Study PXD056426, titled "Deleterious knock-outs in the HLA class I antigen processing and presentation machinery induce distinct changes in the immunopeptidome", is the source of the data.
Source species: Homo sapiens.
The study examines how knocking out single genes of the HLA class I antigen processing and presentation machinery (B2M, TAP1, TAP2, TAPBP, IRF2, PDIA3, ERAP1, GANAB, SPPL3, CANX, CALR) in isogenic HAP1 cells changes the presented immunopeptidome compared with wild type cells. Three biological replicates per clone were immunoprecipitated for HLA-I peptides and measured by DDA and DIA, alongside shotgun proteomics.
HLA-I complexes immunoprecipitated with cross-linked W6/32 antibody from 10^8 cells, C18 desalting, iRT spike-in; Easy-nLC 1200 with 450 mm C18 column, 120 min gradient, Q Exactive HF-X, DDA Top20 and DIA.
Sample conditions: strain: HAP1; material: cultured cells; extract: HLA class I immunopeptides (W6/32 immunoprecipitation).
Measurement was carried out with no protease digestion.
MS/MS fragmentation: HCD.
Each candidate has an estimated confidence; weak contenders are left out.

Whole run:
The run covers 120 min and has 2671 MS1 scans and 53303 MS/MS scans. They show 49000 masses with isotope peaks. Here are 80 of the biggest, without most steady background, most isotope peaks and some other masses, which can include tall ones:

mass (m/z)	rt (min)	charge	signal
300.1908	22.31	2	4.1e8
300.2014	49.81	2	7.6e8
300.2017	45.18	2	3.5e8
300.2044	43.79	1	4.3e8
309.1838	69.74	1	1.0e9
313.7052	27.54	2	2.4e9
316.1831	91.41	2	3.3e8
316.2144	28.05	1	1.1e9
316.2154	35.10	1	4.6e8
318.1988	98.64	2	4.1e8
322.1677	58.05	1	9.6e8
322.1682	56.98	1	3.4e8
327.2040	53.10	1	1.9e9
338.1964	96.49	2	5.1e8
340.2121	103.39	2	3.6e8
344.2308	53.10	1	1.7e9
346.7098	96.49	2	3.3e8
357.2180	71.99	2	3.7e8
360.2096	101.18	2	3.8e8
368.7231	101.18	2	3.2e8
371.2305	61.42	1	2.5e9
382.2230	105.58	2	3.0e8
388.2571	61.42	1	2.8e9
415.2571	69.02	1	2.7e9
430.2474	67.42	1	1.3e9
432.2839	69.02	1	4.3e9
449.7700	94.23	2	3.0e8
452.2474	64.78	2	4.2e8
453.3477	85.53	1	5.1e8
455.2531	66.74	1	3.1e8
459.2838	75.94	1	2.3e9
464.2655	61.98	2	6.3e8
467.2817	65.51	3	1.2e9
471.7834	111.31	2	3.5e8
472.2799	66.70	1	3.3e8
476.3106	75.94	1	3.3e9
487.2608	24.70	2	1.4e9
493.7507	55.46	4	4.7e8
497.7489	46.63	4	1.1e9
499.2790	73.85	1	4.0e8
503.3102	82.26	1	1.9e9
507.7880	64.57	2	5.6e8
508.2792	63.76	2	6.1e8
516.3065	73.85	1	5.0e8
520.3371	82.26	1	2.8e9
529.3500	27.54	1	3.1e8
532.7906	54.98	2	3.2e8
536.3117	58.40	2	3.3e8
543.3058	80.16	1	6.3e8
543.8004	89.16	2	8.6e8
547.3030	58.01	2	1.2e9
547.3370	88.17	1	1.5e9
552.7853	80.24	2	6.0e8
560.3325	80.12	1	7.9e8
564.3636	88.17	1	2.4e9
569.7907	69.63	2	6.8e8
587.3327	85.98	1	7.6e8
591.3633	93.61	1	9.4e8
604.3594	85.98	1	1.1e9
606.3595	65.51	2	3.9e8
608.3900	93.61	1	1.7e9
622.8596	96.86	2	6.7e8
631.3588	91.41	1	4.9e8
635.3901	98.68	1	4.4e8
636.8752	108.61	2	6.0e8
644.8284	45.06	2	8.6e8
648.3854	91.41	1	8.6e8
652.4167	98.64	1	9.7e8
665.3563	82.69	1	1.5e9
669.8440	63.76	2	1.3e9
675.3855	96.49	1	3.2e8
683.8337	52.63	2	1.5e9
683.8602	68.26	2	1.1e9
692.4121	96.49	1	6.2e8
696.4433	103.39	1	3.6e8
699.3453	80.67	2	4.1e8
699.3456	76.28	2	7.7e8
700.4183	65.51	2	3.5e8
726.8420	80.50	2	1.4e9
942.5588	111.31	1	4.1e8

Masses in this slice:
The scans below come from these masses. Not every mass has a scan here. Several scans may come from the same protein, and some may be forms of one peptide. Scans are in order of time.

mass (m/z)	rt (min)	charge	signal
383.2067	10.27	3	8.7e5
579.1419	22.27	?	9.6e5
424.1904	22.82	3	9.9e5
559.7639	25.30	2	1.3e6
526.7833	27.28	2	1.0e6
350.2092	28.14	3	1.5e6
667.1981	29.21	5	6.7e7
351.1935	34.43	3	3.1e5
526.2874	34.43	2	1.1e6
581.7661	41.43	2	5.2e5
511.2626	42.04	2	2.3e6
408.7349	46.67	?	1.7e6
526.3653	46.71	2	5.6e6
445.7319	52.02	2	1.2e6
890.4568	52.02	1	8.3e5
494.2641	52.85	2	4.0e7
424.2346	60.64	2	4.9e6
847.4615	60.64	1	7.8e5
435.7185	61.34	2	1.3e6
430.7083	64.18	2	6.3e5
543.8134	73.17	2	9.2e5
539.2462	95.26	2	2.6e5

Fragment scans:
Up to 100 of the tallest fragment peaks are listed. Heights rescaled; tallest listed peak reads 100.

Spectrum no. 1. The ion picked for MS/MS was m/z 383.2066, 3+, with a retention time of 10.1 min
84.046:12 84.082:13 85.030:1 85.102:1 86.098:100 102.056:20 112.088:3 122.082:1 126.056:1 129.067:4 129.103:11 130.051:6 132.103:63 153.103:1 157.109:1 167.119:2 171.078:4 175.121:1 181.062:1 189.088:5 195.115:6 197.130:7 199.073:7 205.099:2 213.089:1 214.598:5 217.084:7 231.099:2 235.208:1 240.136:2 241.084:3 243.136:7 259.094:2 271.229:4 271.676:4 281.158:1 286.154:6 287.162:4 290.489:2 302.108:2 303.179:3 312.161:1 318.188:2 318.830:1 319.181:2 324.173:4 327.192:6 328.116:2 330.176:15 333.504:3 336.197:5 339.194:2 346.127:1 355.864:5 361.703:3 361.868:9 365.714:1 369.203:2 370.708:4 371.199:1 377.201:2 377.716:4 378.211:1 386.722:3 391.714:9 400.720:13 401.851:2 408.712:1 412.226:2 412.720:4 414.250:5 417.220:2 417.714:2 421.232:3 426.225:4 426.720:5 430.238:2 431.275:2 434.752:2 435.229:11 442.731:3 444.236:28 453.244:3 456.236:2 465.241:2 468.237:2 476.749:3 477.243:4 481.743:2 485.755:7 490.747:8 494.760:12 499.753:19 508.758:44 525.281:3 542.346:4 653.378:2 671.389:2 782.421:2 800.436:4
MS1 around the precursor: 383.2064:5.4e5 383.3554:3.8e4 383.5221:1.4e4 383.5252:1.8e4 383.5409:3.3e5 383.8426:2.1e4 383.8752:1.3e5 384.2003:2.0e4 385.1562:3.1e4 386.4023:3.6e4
What it could be: {"REKKEESEL": "confident"}
Assignments: y1 at 132.103 | b2 at 286.154 | b3 at 414.250 | b4 at 542.346 | b4^2 at 271.676 | b5 at 671.389 | b5^2 at 336.197 | b6 at 800.436 | b6^2 at 400.720 | b7^2 at 444.236 | b8^2 at 508.758 | y2-H2O at 243.136 | b5-H2O at 653.378 | b5-H2O^2 at 327.192 | b6-H2O at 782.421 | b6-H2O^2 at 391.714 | b7-H2O^2 at 435.229 | b8-H2O^2 at 499.753 | precursor-H2O^3 at 377.201 | internal-ES-CO at 189.088 | internal-ES-H2O at 199.073 | internal-ES at 217.084 | internal-EE-CO at 231.099 | internal-EE-H2O at 241.084 | internal-EE at 259.094 | internal-EES-H2O at 328.116 | internal-EES at 346.127 | E-H2O immonium at 84.046 | K-NH3 immonium at 84.082 | L/I immonium at 86.098 | E immonium at 102.056 | R-NH3 immonium at 112.088

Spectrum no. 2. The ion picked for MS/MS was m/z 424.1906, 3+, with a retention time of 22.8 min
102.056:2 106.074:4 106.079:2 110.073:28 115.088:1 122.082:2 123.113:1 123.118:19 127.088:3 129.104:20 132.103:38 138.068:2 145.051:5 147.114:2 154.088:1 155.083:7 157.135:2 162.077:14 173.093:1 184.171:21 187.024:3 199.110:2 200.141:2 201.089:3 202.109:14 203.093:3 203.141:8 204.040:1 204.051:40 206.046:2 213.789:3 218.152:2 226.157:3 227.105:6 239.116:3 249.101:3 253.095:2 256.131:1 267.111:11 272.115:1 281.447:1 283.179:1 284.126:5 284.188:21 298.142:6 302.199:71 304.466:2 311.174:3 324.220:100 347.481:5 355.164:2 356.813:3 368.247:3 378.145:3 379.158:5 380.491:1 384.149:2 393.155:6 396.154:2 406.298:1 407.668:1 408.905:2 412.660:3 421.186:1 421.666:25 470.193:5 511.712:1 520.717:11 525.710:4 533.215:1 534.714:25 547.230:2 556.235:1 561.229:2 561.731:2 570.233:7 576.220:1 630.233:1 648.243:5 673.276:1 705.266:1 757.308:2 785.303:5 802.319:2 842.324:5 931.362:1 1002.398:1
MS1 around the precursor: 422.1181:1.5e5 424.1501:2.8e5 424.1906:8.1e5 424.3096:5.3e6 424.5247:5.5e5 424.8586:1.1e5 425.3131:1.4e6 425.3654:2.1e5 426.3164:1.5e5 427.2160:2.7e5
What it could be: {"HEEHDHGPEAL": "confident"}
Assignments: y1 at 132.103 | y2 at 203.141 | b2 at 267.111 | b3 at 396.154 | b4 at 533.215 | b5 at 648.243 | b6 at 785.303 | b6^2 at 393.155 | b7 at 842.324 | b7^2 at 421.666 | b8^2 at 470.193 | b9^2 at 534.714 | b10^2 at 570.233 | b2-H2O at 249.101 | b3-H2O at 378.145 | b5-H2O at 630.233 | b6-H2O^2 at 384.149 | b7-H2O^2 at 412.660 | b9-H2O^2 at 525.710 | b10-H2O^2 at 561.229 | a2 at 239.116 | a6 at 757.308 | internal-GPE at 284.126 | internal-PEA at 298.142 | internal-GPEA at 355.164 | internal-HGPE at 421.186 | E immonium at 102.056 | H immonium at 110.073 | b10-H2O^2+i at 561.731

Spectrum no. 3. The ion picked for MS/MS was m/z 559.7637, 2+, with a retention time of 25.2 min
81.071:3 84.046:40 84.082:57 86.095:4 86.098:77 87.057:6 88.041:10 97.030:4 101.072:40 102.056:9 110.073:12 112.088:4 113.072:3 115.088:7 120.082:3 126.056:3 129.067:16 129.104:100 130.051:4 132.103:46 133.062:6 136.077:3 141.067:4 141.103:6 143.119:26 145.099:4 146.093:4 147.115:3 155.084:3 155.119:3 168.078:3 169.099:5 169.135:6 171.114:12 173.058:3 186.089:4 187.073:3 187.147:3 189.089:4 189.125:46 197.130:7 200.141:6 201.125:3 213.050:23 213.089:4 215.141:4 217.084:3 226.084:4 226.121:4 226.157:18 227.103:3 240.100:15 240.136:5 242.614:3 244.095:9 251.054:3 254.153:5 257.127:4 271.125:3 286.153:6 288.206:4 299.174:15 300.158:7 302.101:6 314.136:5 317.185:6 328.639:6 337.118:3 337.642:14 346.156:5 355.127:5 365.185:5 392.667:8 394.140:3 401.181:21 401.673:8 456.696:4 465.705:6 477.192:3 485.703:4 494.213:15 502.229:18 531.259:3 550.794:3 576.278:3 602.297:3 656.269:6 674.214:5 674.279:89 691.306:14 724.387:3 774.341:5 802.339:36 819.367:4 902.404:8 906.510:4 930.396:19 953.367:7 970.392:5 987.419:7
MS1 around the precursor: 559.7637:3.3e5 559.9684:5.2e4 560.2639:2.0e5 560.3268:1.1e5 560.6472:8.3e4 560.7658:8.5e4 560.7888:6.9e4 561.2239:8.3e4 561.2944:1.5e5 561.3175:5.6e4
What it could be: {"REDTGDQQGL": "confident"}
Assignments: y1 at 132.103 | y2 at 189.125 | y3 at 317.185 | b2 at 286.153 | b3 at 401.181 | b4 at 502.229 | b6 at 674.279 | b6^2 at 337.642 | b7 at 802.339 | b7^2 at 401.673 | b8 at 930.396 | b8^2 at 465.705 | b9 at 987.419 | b9^2 at 494.213 | y2-H2O at 171.114 | y3-H2O at 299.174 | y3-NH3 at 300.158 | b5-H2O^2 at 271.125 | b6-H2O at 656.269 | b6-H2O^2 at 328.639 | b7-H2O^2 at 392.667 | b8-H2O^2 at 456.696 | b9-NH3 at 970.392 | b9-NH3^2 at 485.703 | a7 at 774.341 | a8 at 902.404 | internal-GD at 173.058 | internal-QG at 186.089 | internal-DT-CO at 189.089 | internal-DT at 217.084 | internal-DQ at 244.095 | internal-QQ at 257.127 | E-H2O immonium at 84.046 | L/I immonium at 86.098 | D immonium at 88.041 | Q immonium at 101.072 | E immonium at 102.056 | R-NH3 immonium at 112.088

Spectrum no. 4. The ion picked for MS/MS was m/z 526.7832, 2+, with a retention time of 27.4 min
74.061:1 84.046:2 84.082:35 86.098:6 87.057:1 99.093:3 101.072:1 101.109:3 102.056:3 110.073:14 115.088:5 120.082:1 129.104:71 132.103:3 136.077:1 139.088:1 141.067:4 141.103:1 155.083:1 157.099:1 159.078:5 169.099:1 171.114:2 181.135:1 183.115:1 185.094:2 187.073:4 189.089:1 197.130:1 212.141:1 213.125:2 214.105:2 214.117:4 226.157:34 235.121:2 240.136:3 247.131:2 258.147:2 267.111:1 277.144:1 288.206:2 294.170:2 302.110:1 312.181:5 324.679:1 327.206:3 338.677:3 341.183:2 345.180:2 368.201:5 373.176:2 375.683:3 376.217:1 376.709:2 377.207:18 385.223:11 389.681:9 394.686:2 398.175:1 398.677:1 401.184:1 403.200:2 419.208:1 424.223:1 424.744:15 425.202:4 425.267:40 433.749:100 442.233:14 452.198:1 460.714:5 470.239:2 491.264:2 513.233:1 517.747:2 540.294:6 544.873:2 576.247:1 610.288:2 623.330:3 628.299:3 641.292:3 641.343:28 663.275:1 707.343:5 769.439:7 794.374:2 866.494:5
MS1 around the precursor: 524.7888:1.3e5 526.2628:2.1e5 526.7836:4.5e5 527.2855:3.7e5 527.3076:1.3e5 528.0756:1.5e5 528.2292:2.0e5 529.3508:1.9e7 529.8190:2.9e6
What it could be: {"ADPKTDHRL": "confident"}
Assignments: y1 at 132.103 | y2 at 288.206 | y3 at 425.267 | y4 at 540.294 | y5 at 641.343 | y6 at 769.439 | y6^2 at 385.223 | y7 at 866.494 | y7^2 at 433.749 | y8^2 at 491.264 | b2 at 187.073 | b6 at 628.299 | y5-H2O at 623.330 | y6-H2O^2 at 376.217 | y6-NH3^2 at 376.709 | y7-H2O^2 at 424.744 | b6-H2O at 610.288 | a2 at 159.078 | internal-PK at 226.157 | internal-HR at 294.170 | internal-PKT at 327.206 | internal-DPK at 341.183 | T immonium at 74.061 | K-NH3 immonium at 84.082 | L/I immonium at 86.098 | K immonium at 101.109 | H immonium at 110.073
Likely also present: KESPPHEDL (2+, m/z 526.26): y2 at 247.131 | b2 at 258.147 | b3 at 345.180 | b4 at 442.233 | y4 at 513.233 | y6 at 707.343 | y7 at 794.374

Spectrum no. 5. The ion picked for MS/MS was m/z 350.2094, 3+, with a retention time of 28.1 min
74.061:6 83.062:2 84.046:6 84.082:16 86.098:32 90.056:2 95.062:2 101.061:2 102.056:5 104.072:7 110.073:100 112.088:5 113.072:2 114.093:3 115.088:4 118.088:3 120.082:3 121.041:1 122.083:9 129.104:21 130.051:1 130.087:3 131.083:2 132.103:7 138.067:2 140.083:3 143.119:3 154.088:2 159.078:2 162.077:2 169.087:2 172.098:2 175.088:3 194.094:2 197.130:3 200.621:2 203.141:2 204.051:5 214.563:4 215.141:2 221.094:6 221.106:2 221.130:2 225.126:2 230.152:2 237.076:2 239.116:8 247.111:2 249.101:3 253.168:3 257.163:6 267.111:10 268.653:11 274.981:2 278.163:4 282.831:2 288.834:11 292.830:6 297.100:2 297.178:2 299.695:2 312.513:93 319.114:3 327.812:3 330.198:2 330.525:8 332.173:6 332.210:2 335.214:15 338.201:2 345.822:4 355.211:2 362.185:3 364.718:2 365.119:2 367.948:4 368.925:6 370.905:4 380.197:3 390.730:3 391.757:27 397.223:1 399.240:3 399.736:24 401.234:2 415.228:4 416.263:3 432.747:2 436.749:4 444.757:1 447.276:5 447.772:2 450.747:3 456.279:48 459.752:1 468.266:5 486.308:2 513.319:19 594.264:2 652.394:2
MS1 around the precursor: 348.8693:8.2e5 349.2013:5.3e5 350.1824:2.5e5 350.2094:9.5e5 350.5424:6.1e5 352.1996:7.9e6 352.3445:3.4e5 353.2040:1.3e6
What it could be: {"HELRPGRAL": "confident"}
Assignments: y1 at 132.103 | y2 at 203.141 | y4 at 416.263 | y5 at 513.319 | y5^2 at 257.163 | y6^2 at 335.214 | y7^2 at 391.757 | y8^2 at 456.279 | b2 at 267.111 | b3 at 380.197 | b4^2 at 268.653 | y1-H2O at 114.093 | y4-NH3 at 399.240 | y6-NH3 at 652.394 | y8-H2O^2 at 447.276 | b2-H2O at 249.101 | b3-H2O at 362.185 | b7-NH3^2 at 415.228 | b8-NH3^2 at 450.747 | a2 at 239.116 | E-H2O immonium at 84.046 | L/I immonium at 86.098 | E immonium at 102.056 | H immonium at 110.073 | R-NH3 immonium at 112.088 | y8-H2O^2+i at 447.772

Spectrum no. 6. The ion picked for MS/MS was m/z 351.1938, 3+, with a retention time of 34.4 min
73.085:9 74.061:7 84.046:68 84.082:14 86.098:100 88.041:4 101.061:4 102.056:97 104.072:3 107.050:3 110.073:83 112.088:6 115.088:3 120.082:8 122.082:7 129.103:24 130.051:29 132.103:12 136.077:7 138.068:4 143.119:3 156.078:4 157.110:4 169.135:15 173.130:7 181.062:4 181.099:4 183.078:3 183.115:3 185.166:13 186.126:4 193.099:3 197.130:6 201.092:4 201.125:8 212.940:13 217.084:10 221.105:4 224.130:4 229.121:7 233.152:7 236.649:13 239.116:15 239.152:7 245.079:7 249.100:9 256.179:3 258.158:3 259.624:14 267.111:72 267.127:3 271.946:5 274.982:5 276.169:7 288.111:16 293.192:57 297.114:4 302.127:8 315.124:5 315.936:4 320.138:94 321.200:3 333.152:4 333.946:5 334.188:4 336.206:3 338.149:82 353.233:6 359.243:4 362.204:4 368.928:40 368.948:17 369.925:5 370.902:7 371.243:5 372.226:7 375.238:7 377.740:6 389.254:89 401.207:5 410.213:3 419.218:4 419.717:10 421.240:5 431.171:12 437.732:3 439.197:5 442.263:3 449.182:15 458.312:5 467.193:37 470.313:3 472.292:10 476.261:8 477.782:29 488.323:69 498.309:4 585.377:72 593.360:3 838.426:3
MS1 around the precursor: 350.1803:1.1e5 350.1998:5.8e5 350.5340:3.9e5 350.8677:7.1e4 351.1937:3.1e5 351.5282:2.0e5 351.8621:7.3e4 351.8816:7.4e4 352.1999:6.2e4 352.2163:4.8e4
What it could be: {"HEAEPVRTL": "confident"}
Assignments: y1 at 132.103 | y2 at 233.152 | y3 at 389.254 | y4 at 488.323 | y5 at 585.377 | y5^2 at 293.192 | b2 at 267.111 | b3 at 338.149 | b4 at 467.193 | b7^2 at 410.213 | y3-H2O at 371.243 | y3-NH3 at 372.226 | y3-H2O^2 at 186.126 | y4-H2O at 470.313 | b2-H2O at 249.100 | b3-H2O at 320.138 | b4-H2O at 449.182 | b7-H2O^2 at 401.207 | a2 at 239.116 | a4 at 439.197 | internal-PV-CO at 169.135 | internal-EA-H2O at 183.078 | internal-PV at 197.130 | internal-EA at 201.092 | internal-VR at 256.179 | internal-RT at 258.158 | internal-PVR at 353.233 | T immonium at 74.061 | E-H2O immonium at 84.046 | L/I immonium at 86.098 | E immonium at 102.056 | H immonium at 110.073 | R-NH3 immonium at 112.088

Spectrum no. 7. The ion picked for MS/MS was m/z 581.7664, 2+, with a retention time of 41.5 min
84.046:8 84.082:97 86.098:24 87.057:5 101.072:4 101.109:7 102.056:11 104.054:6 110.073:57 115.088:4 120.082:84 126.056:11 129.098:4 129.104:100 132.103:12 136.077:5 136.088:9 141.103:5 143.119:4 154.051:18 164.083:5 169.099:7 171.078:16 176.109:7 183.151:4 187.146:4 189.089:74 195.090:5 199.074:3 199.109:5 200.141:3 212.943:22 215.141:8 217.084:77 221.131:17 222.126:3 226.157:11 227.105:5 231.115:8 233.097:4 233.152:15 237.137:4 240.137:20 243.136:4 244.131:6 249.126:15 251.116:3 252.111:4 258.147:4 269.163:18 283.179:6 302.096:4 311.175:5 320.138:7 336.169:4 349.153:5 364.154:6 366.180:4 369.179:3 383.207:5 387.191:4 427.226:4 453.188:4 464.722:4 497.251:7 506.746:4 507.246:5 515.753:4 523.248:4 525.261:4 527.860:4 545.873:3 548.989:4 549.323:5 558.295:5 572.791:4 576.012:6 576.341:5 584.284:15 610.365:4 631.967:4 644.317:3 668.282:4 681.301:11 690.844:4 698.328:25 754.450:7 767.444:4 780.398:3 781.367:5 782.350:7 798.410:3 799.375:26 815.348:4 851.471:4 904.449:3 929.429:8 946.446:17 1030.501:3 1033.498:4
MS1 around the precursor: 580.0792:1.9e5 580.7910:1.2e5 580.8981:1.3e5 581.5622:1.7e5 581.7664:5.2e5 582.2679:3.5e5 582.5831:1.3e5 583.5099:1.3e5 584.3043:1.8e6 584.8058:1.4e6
What it could be: {"SEFTNSNNHL": "confident"}
Assignments: y1 at 132.103 | y2 at 269.163 | y3 at 383.207 | y4 at 497.251 | y5 at 584.284 | y6 at 698.328 | y7 at 799.375 | y8 at 946.446 | b2 at 217.084 | b3 at 364.154 | y3-NH3 at 366.180 | y6-NH3 at 681.301 | y7-H2O at 781.367 | y7-NH3 at 782.350 | y8-H2O^2 at 464.722 | b2-H2O at 199.074 | a2 at 189.089 | internal-FT-CO at 221.131 | internal-FT-H2O at 231.115 | internal-FT at 249.126 | internal-NH at 252.111 | internal-SNNH at 453.188 | E-H2O immonium at 84.046 | L/I immonium at 86.098 | N immonium at 87.057 | E immonium at 102.056 | H immonium at 110.073 | F immonium at 120.082
Likely also present: KEEGPKEMTL (2+, m/z 581.30): y2 at 233.152 | b2 at 258.147 | b3 at 387.191 | b7 at 798.410 | y8 at 904.449 | b9 at 1030.501 | y9 at 1033.498

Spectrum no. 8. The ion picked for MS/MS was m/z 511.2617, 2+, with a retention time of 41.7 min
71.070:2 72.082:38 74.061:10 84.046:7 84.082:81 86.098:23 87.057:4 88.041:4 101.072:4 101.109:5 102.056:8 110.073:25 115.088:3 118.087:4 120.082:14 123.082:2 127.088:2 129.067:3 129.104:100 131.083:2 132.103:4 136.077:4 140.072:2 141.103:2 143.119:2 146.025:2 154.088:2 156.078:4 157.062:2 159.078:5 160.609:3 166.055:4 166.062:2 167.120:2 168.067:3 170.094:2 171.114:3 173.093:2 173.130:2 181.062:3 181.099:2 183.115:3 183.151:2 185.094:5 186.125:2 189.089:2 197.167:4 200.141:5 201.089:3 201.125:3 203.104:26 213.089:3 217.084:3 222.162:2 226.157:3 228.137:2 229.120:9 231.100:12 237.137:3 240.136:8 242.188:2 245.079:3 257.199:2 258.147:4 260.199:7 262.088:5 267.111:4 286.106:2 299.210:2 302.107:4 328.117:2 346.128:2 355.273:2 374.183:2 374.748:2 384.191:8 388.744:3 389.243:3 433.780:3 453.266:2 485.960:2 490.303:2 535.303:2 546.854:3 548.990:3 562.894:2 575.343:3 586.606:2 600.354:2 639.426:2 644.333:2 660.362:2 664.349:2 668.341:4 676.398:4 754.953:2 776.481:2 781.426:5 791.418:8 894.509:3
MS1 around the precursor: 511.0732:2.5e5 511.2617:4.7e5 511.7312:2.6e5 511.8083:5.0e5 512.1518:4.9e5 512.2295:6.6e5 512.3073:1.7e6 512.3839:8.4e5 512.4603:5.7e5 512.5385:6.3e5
What it could be: {"TEDTSVEKL": "confident"}
Assignments: y1 at 132.103 | y2 at 260.199 | y3 at 389.243 | y5 at 575.343 | y6 at 676.398 | y7 at 791.418 | b2 at 231.100 | b3 at 346.128 | b2-H2O at 213.089 | b3-H2O at 328.117 | a1 at 74.061 | a2 at 203.104 | V immonium at 72.082 | E-H2O immonium at 84.046 | K-NH3 immonium at 84.082 | L/I immonium at 86.098 | D immonium at 88.041 | K immonium at 101.109 | E immonium at 102.056
Likely also present: KLIGQVHEV (2+, m/z 511.81): y1 at 118.087 | b2 at 242.188 | b3 at 355.273 | y3 at 384.191 | b6 at 639.426 | y6 at 668.341 | b7 at 776.481 | y7 at 781.426 | y8 at 894.509

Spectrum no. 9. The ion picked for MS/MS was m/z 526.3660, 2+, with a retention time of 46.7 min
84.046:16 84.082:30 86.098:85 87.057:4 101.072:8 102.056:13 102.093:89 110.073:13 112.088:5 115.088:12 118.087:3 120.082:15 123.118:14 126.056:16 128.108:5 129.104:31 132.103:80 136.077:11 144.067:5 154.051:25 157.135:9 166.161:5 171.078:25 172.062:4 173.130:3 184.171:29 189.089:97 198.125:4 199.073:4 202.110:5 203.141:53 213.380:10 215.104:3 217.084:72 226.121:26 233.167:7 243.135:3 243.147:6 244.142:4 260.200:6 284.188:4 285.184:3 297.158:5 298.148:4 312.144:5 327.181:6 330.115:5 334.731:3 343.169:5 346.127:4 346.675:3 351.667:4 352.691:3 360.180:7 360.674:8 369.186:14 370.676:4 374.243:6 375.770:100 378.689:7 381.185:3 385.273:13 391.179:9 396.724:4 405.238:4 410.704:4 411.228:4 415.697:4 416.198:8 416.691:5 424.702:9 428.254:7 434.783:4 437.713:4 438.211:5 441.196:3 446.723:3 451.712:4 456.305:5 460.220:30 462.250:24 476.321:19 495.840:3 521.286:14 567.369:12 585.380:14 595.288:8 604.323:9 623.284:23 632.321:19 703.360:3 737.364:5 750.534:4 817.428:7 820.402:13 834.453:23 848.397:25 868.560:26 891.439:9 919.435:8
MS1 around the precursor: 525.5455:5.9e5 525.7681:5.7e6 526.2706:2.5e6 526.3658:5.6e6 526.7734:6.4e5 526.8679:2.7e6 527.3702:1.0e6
What it could be: unidentified

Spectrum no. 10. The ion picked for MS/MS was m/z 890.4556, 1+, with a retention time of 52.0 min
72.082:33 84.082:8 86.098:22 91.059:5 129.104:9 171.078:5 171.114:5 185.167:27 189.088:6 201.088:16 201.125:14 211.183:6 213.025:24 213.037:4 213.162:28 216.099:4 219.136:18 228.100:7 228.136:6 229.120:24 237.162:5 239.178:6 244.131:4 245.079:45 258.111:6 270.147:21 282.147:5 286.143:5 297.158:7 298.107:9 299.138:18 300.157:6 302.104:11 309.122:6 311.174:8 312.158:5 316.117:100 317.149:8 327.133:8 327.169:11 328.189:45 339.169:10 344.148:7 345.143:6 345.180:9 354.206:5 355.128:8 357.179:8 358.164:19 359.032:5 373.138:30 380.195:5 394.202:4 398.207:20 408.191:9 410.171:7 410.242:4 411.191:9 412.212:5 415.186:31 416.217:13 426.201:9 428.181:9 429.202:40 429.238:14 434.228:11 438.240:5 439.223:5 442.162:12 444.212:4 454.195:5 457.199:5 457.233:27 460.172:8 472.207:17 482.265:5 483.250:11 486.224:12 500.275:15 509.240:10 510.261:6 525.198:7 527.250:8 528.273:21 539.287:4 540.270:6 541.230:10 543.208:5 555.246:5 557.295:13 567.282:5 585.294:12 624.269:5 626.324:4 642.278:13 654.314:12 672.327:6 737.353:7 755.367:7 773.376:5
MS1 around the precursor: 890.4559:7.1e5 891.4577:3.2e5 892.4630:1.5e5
What it could be: {"VLDEAGSTV": "confident"}
Assignments: y2 at 219.136 | y5 at 434.228 | b2 at 213.162 | b3 at 328.189 | b4 at 457.233 | b5 at 528.273 | b6 at 585.294 | b7 at 672.327 | b8 at 773.376 | y2-H2O at 201.125 | y4-H2O at 345.180 | y5-H2O at 416.217 | b4-H2O at 439.223 | b5-H2O at 510.261 | b6-H2O at 567.282 | b7-H2O at 654.314 | b8-H2O at 755.367 | a2 at 185.167 | a4 at 429.238 | a5 at 500.275 | a6 at 557.295 | internal-AGS at 216.099 | internal-EAG at 258.111 | internal-DEA-H2O at 298.107 | internal-DEA at 316.117 | internal-AGST at 317.149 | internal-EAGS at 345.143 | internal-LDE at 358.164 | internal-DEAG at 373.138 | internal-LDEA at 429.202 | V immonium at 72.082 | L/I immonium at 86.098

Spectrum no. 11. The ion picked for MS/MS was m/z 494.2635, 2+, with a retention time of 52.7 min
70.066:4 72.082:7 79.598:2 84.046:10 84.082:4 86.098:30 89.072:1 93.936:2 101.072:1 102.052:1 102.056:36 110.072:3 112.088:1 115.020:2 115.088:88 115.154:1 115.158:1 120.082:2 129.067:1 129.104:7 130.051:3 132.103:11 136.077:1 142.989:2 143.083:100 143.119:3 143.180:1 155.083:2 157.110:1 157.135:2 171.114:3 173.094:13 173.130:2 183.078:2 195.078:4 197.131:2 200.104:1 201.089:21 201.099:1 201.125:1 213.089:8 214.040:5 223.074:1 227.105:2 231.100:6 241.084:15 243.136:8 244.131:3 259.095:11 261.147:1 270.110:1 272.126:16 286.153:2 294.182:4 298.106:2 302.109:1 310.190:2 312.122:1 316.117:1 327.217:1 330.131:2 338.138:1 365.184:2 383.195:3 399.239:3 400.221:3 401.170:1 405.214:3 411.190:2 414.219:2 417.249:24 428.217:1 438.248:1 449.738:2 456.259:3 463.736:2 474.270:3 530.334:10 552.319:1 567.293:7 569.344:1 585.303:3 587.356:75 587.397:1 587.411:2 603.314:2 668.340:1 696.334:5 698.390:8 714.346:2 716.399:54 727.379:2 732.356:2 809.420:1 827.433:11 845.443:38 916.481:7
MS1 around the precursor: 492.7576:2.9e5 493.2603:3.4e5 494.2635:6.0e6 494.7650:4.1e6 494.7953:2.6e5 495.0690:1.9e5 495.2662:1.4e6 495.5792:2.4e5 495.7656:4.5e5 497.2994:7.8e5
What it could be: {"AAEEGLREL": "confident"}
Assignments: y1 at 132.103 | y2 at 261.147 | y3 at 417.249 | y4 at 530.334 | y5 at 587.356 | y5^2 at 294.182 | y6 at 716.399 | y7 at 845.443 | y8 at 916.481 | b2 at 143.083 | b3 at 272.126 | b4 at 401.170 | b7 at 727.379 | y2-H2O at 243.136 | y3-H2O at 399.239 | y3-NH3 at 400.221 | y5-H2O at 569.344 | y6-H2O at 698.390 | y7-H2O at 827.433 | y7-H2O^2 at 414.219 | y8-H2O^2 at 449.738 | a2 at 115.088 | a3 at 244.131 | internal-GL-CO at 143.119 | internal-GL at 171.114 | internal-AE-CO at 173.094 | internal-AE-H2O at 183.078 | internal-AE at 201.089 | internal-EE-CO at 231.100 | internal-EE-H2O at 241.084 | internal-EE at 259.095 | internal-RE at 286.153 | internal-EEG-H2O at 298.106 | internal-AEE-H2O at 312.122 | internal-EEG at 316.117 | internal-GLR at 327.217 | internal-AEE at 330.131 | internal-EGLR at 456.259 | E-H2O immonium at 84.046 | L/I immonium at 86.098 | E immonium at 102.056 | R-NH3 immonium at 112.088

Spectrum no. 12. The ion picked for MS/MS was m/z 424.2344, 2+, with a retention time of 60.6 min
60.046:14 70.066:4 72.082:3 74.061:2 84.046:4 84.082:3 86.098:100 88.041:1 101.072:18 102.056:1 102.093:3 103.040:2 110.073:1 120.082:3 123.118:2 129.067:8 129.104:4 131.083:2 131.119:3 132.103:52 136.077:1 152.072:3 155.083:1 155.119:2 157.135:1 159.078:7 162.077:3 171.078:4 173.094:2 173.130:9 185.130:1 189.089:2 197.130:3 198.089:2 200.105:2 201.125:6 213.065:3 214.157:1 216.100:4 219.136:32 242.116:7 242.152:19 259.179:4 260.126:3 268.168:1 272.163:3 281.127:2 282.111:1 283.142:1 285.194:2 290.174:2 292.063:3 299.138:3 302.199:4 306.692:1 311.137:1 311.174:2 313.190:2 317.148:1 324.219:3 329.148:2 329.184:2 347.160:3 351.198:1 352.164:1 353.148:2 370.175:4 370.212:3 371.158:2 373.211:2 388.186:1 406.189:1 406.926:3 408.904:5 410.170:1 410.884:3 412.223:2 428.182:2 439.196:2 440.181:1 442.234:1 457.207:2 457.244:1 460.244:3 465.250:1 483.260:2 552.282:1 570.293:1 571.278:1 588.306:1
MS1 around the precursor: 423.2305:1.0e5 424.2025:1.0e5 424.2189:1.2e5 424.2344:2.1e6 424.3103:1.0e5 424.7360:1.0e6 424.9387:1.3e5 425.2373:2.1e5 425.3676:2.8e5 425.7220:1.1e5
What it could be: {"GALQSTASL": "confident"}
Assignments: y1 at 132.103 | y2 at 219.136 | y3 at 290.174 | b2 at 129.067 | b3 at 242.152 | b4 at 370.212 | b5 at 457.244 | y2-H2O at 201.125 | y3-H2O at 272.163 | y4-H2O at 373.211 | y5-H2O at 460.244 | y6-H2O at 588.306 | a2 at 101.072 | a3 at 214.157 | internal-AS-CO at 131.083 | internal-TA-H2O at 155.083 | internal-AL-CO at 157.135 | internal-AS at 159.078 | internal-ST-H2O at 171.078 | internal-TA at 173.094 | internal-AL at 185.130 | internal-ST at 189.089 | internal-QS-H2O at 198.089 | internal-QS at 216.100 | internal-STA-H2O at 242.116 | internal-STA at 260.126 | internal-QST-H2O at 299.138 | internal-LQS-H2O at 311.174 | internal-ALQ at 313.190 | internal-QST at 317.148 | internal-LQS at 329.184 | internal-STAS at 347.160 | internal-QSTA at 388.186 | S immonium at 60.046 | T immonium at 74.061 | Q-NH3 immonium at 84.046 | L/I immonium at 86.098

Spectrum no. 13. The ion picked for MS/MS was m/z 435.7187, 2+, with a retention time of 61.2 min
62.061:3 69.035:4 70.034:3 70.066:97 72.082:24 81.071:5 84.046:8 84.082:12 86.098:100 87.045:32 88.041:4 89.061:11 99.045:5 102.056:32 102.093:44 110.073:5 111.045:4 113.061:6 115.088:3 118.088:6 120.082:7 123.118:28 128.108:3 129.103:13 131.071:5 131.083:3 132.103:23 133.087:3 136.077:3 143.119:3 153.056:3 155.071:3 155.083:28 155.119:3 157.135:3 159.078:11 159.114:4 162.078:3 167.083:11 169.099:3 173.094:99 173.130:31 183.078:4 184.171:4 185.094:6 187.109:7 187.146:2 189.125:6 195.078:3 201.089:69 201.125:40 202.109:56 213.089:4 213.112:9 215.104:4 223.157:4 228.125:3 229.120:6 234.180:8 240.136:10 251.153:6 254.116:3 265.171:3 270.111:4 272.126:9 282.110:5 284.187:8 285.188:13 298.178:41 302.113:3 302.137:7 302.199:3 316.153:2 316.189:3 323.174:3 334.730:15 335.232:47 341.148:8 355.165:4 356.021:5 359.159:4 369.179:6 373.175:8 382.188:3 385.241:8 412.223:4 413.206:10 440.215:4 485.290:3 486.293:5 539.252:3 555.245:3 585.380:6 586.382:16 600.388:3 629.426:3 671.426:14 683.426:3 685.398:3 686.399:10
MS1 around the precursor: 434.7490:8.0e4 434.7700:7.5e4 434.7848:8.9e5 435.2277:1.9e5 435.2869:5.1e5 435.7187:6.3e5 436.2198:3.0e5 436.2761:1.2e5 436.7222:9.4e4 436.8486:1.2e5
What it could be: {"EAASVPEPA": "confident"}
Assignments: y2 at 187.109 | y3 at 316.153 | y4 at 413.206 | b2 at 201.089 | b3 at 272.126 | b4 at 359.159 | y2-H2O at 169.099 | b2-H2O at 183.078 | b3-H2O at 254.116 | b4-H2O at 341.148 | b5-H2O at 440.215 | a1 at 102.056 | a2 at 173.094 | P immonium at 70.066 | V immonium at 72.082 | E-H2O immonium at 84.046

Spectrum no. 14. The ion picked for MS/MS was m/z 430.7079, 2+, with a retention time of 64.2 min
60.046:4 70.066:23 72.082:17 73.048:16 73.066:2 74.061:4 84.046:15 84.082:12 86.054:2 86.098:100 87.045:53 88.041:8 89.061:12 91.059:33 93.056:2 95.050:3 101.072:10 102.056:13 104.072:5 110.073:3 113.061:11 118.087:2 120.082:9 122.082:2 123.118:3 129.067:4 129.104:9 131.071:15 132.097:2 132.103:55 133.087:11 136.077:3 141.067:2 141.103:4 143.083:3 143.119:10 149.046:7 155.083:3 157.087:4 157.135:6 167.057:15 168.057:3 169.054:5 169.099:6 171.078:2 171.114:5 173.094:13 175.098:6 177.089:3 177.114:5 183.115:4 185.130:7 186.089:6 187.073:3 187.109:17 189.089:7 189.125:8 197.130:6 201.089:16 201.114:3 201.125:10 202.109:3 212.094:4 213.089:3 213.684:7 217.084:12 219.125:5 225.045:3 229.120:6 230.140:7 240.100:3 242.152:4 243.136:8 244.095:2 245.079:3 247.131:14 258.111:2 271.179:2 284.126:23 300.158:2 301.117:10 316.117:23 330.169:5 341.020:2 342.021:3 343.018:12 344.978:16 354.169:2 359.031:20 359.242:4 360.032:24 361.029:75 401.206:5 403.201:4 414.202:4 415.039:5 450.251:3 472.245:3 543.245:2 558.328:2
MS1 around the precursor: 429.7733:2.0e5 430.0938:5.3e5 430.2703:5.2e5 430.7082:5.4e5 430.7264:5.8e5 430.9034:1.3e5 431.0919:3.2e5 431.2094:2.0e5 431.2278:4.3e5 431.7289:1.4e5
What it could be: {"EAAAAEEGL": "leaning"}
Assignments: y1 at 132.103 | y2 at 189.125 | b2 at 201.089 | b5 at 414.202 | b6 at 543.245 | y2-H2O at 171.114 | y3-H2O at 300.158 | a1 at 102.056 | a2 at 173.094 | internal-EEG at 316.117 | E-H2O immonium at 84.046 | L/I immonium at 86.098

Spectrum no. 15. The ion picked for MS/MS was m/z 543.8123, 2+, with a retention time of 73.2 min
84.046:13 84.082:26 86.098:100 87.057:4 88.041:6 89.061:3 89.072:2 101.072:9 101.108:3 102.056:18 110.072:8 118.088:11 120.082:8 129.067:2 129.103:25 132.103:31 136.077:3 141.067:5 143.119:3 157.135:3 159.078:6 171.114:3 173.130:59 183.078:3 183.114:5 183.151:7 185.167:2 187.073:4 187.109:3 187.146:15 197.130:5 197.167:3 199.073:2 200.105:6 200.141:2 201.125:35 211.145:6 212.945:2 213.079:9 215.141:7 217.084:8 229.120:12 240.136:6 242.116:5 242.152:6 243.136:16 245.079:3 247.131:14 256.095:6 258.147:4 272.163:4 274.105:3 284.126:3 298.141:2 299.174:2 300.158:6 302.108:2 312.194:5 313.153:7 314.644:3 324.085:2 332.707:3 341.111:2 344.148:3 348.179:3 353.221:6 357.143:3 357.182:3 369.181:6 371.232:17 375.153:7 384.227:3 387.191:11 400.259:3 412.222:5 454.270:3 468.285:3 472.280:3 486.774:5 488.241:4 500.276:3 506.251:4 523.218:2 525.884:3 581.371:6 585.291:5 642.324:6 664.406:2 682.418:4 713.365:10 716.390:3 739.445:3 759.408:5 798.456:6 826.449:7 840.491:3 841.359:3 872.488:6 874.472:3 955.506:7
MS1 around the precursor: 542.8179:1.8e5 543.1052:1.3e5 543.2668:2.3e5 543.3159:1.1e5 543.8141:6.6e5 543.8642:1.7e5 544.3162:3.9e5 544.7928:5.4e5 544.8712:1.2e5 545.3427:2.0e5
What it could be: {"KELPITGTDL": "confident"}
Assignments: y1 at 132.103 | y2 at 247.131 | y3 at 348.179 | y5 at 506.251 | y7 at 716.390 | b2 at 258.147 | b3 at 371.232 | b4 at 468.285 | b5 at 581.371 | b6 at 682.418 | b7 at 739.445 | b8 at 840.491 | y2-H2O at 229.120 | y4-H2O at 387.191 | y5-H2O at 488.241 | b2-H2O at 240.136 | b3-H2O at 353.221 | b6-H2O at 664.406 | b6-H2O^2 at 332.707 | a1 at 101.108 | internal-GTD-H2O at 256.095 | internal-ITG at 272.163 | internal-GTD at 274.105 | internal-PIT at 312.194 | internal-TGTD at 375.153 | internal-PITGTD at 585.291 | E-H2O immonium at 84.046 | K-NH3 immonium at 84.082 | L/I immonium at 86.098 | D immonium at 88.041 | E immonium at 102.056

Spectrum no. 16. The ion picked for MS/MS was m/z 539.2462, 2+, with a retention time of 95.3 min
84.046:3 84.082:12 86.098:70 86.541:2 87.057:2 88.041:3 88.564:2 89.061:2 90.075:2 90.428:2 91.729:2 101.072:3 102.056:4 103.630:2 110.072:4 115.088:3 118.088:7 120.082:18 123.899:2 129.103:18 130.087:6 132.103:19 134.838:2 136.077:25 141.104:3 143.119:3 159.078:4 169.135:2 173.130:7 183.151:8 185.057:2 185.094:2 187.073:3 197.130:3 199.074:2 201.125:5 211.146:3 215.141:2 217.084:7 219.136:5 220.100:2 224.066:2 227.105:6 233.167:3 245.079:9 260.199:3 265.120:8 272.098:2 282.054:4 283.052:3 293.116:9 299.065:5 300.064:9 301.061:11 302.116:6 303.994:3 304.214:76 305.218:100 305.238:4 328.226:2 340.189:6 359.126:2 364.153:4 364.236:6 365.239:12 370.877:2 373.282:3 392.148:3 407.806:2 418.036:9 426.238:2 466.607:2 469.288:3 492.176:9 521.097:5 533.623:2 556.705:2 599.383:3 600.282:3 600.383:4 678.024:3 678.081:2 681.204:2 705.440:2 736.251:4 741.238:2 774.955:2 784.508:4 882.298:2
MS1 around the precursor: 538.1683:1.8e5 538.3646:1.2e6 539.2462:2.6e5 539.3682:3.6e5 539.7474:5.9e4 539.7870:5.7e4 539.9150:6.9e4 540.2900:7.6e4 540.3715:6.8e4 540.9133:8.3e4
What it could be: unidentified

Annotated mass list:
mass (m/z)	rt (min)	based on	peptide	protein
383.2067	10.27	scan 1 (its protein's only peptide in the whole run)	REKKEESEL	KLF6 (rests on one peptide)
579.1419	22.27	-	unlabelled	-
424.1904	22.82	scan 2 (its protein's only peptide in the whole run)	HEEHDHGPEAL	SLC39A10 (rests on one peptide)
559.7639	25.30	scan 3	REDTGDQQGL	CHAF1A
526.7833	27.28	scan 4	ADPKTDHRL	RTRAF
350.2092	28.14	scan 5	HELRPGRAL	RBM14
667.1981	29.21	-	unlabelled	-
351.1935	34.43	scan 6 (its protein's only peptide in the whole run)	HEAEPVRTL	ZBTB38 (rests on one peptide)
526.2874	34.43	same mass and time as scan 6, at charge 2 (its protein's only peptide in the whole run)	HEAEPVRTL	ZBTB38 (rests on one peptide)
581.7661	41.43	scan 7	SEFTNSNNHL	TFDP2
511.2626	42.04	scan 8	TEDTSVEKL	UBAC1
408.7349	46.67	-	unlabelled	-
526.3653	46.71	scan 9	unlabelled	-
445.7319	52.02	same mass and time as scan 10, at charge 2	VLDEAGSTV	DCAF1
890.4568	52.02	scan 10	VLDEAGSTV	DCAF1
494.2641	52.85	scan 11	AAEEGLREL	DAPK3
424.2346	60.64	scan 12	GALQSTASL	CD24
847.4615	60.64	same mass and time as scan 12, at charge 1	GALQSTASL	CD24
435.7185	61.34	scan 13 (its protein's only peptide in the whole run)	EAASVPEPA	CT47A1 (or a close relative) (rests on one peptide)
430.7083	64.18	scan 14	EAAAAEEGL (uncertain)	DAPK3, if the peptide is right
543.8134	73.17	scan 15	KELPITGTDL	MFSD14A
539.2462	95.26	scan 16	unlabelled	-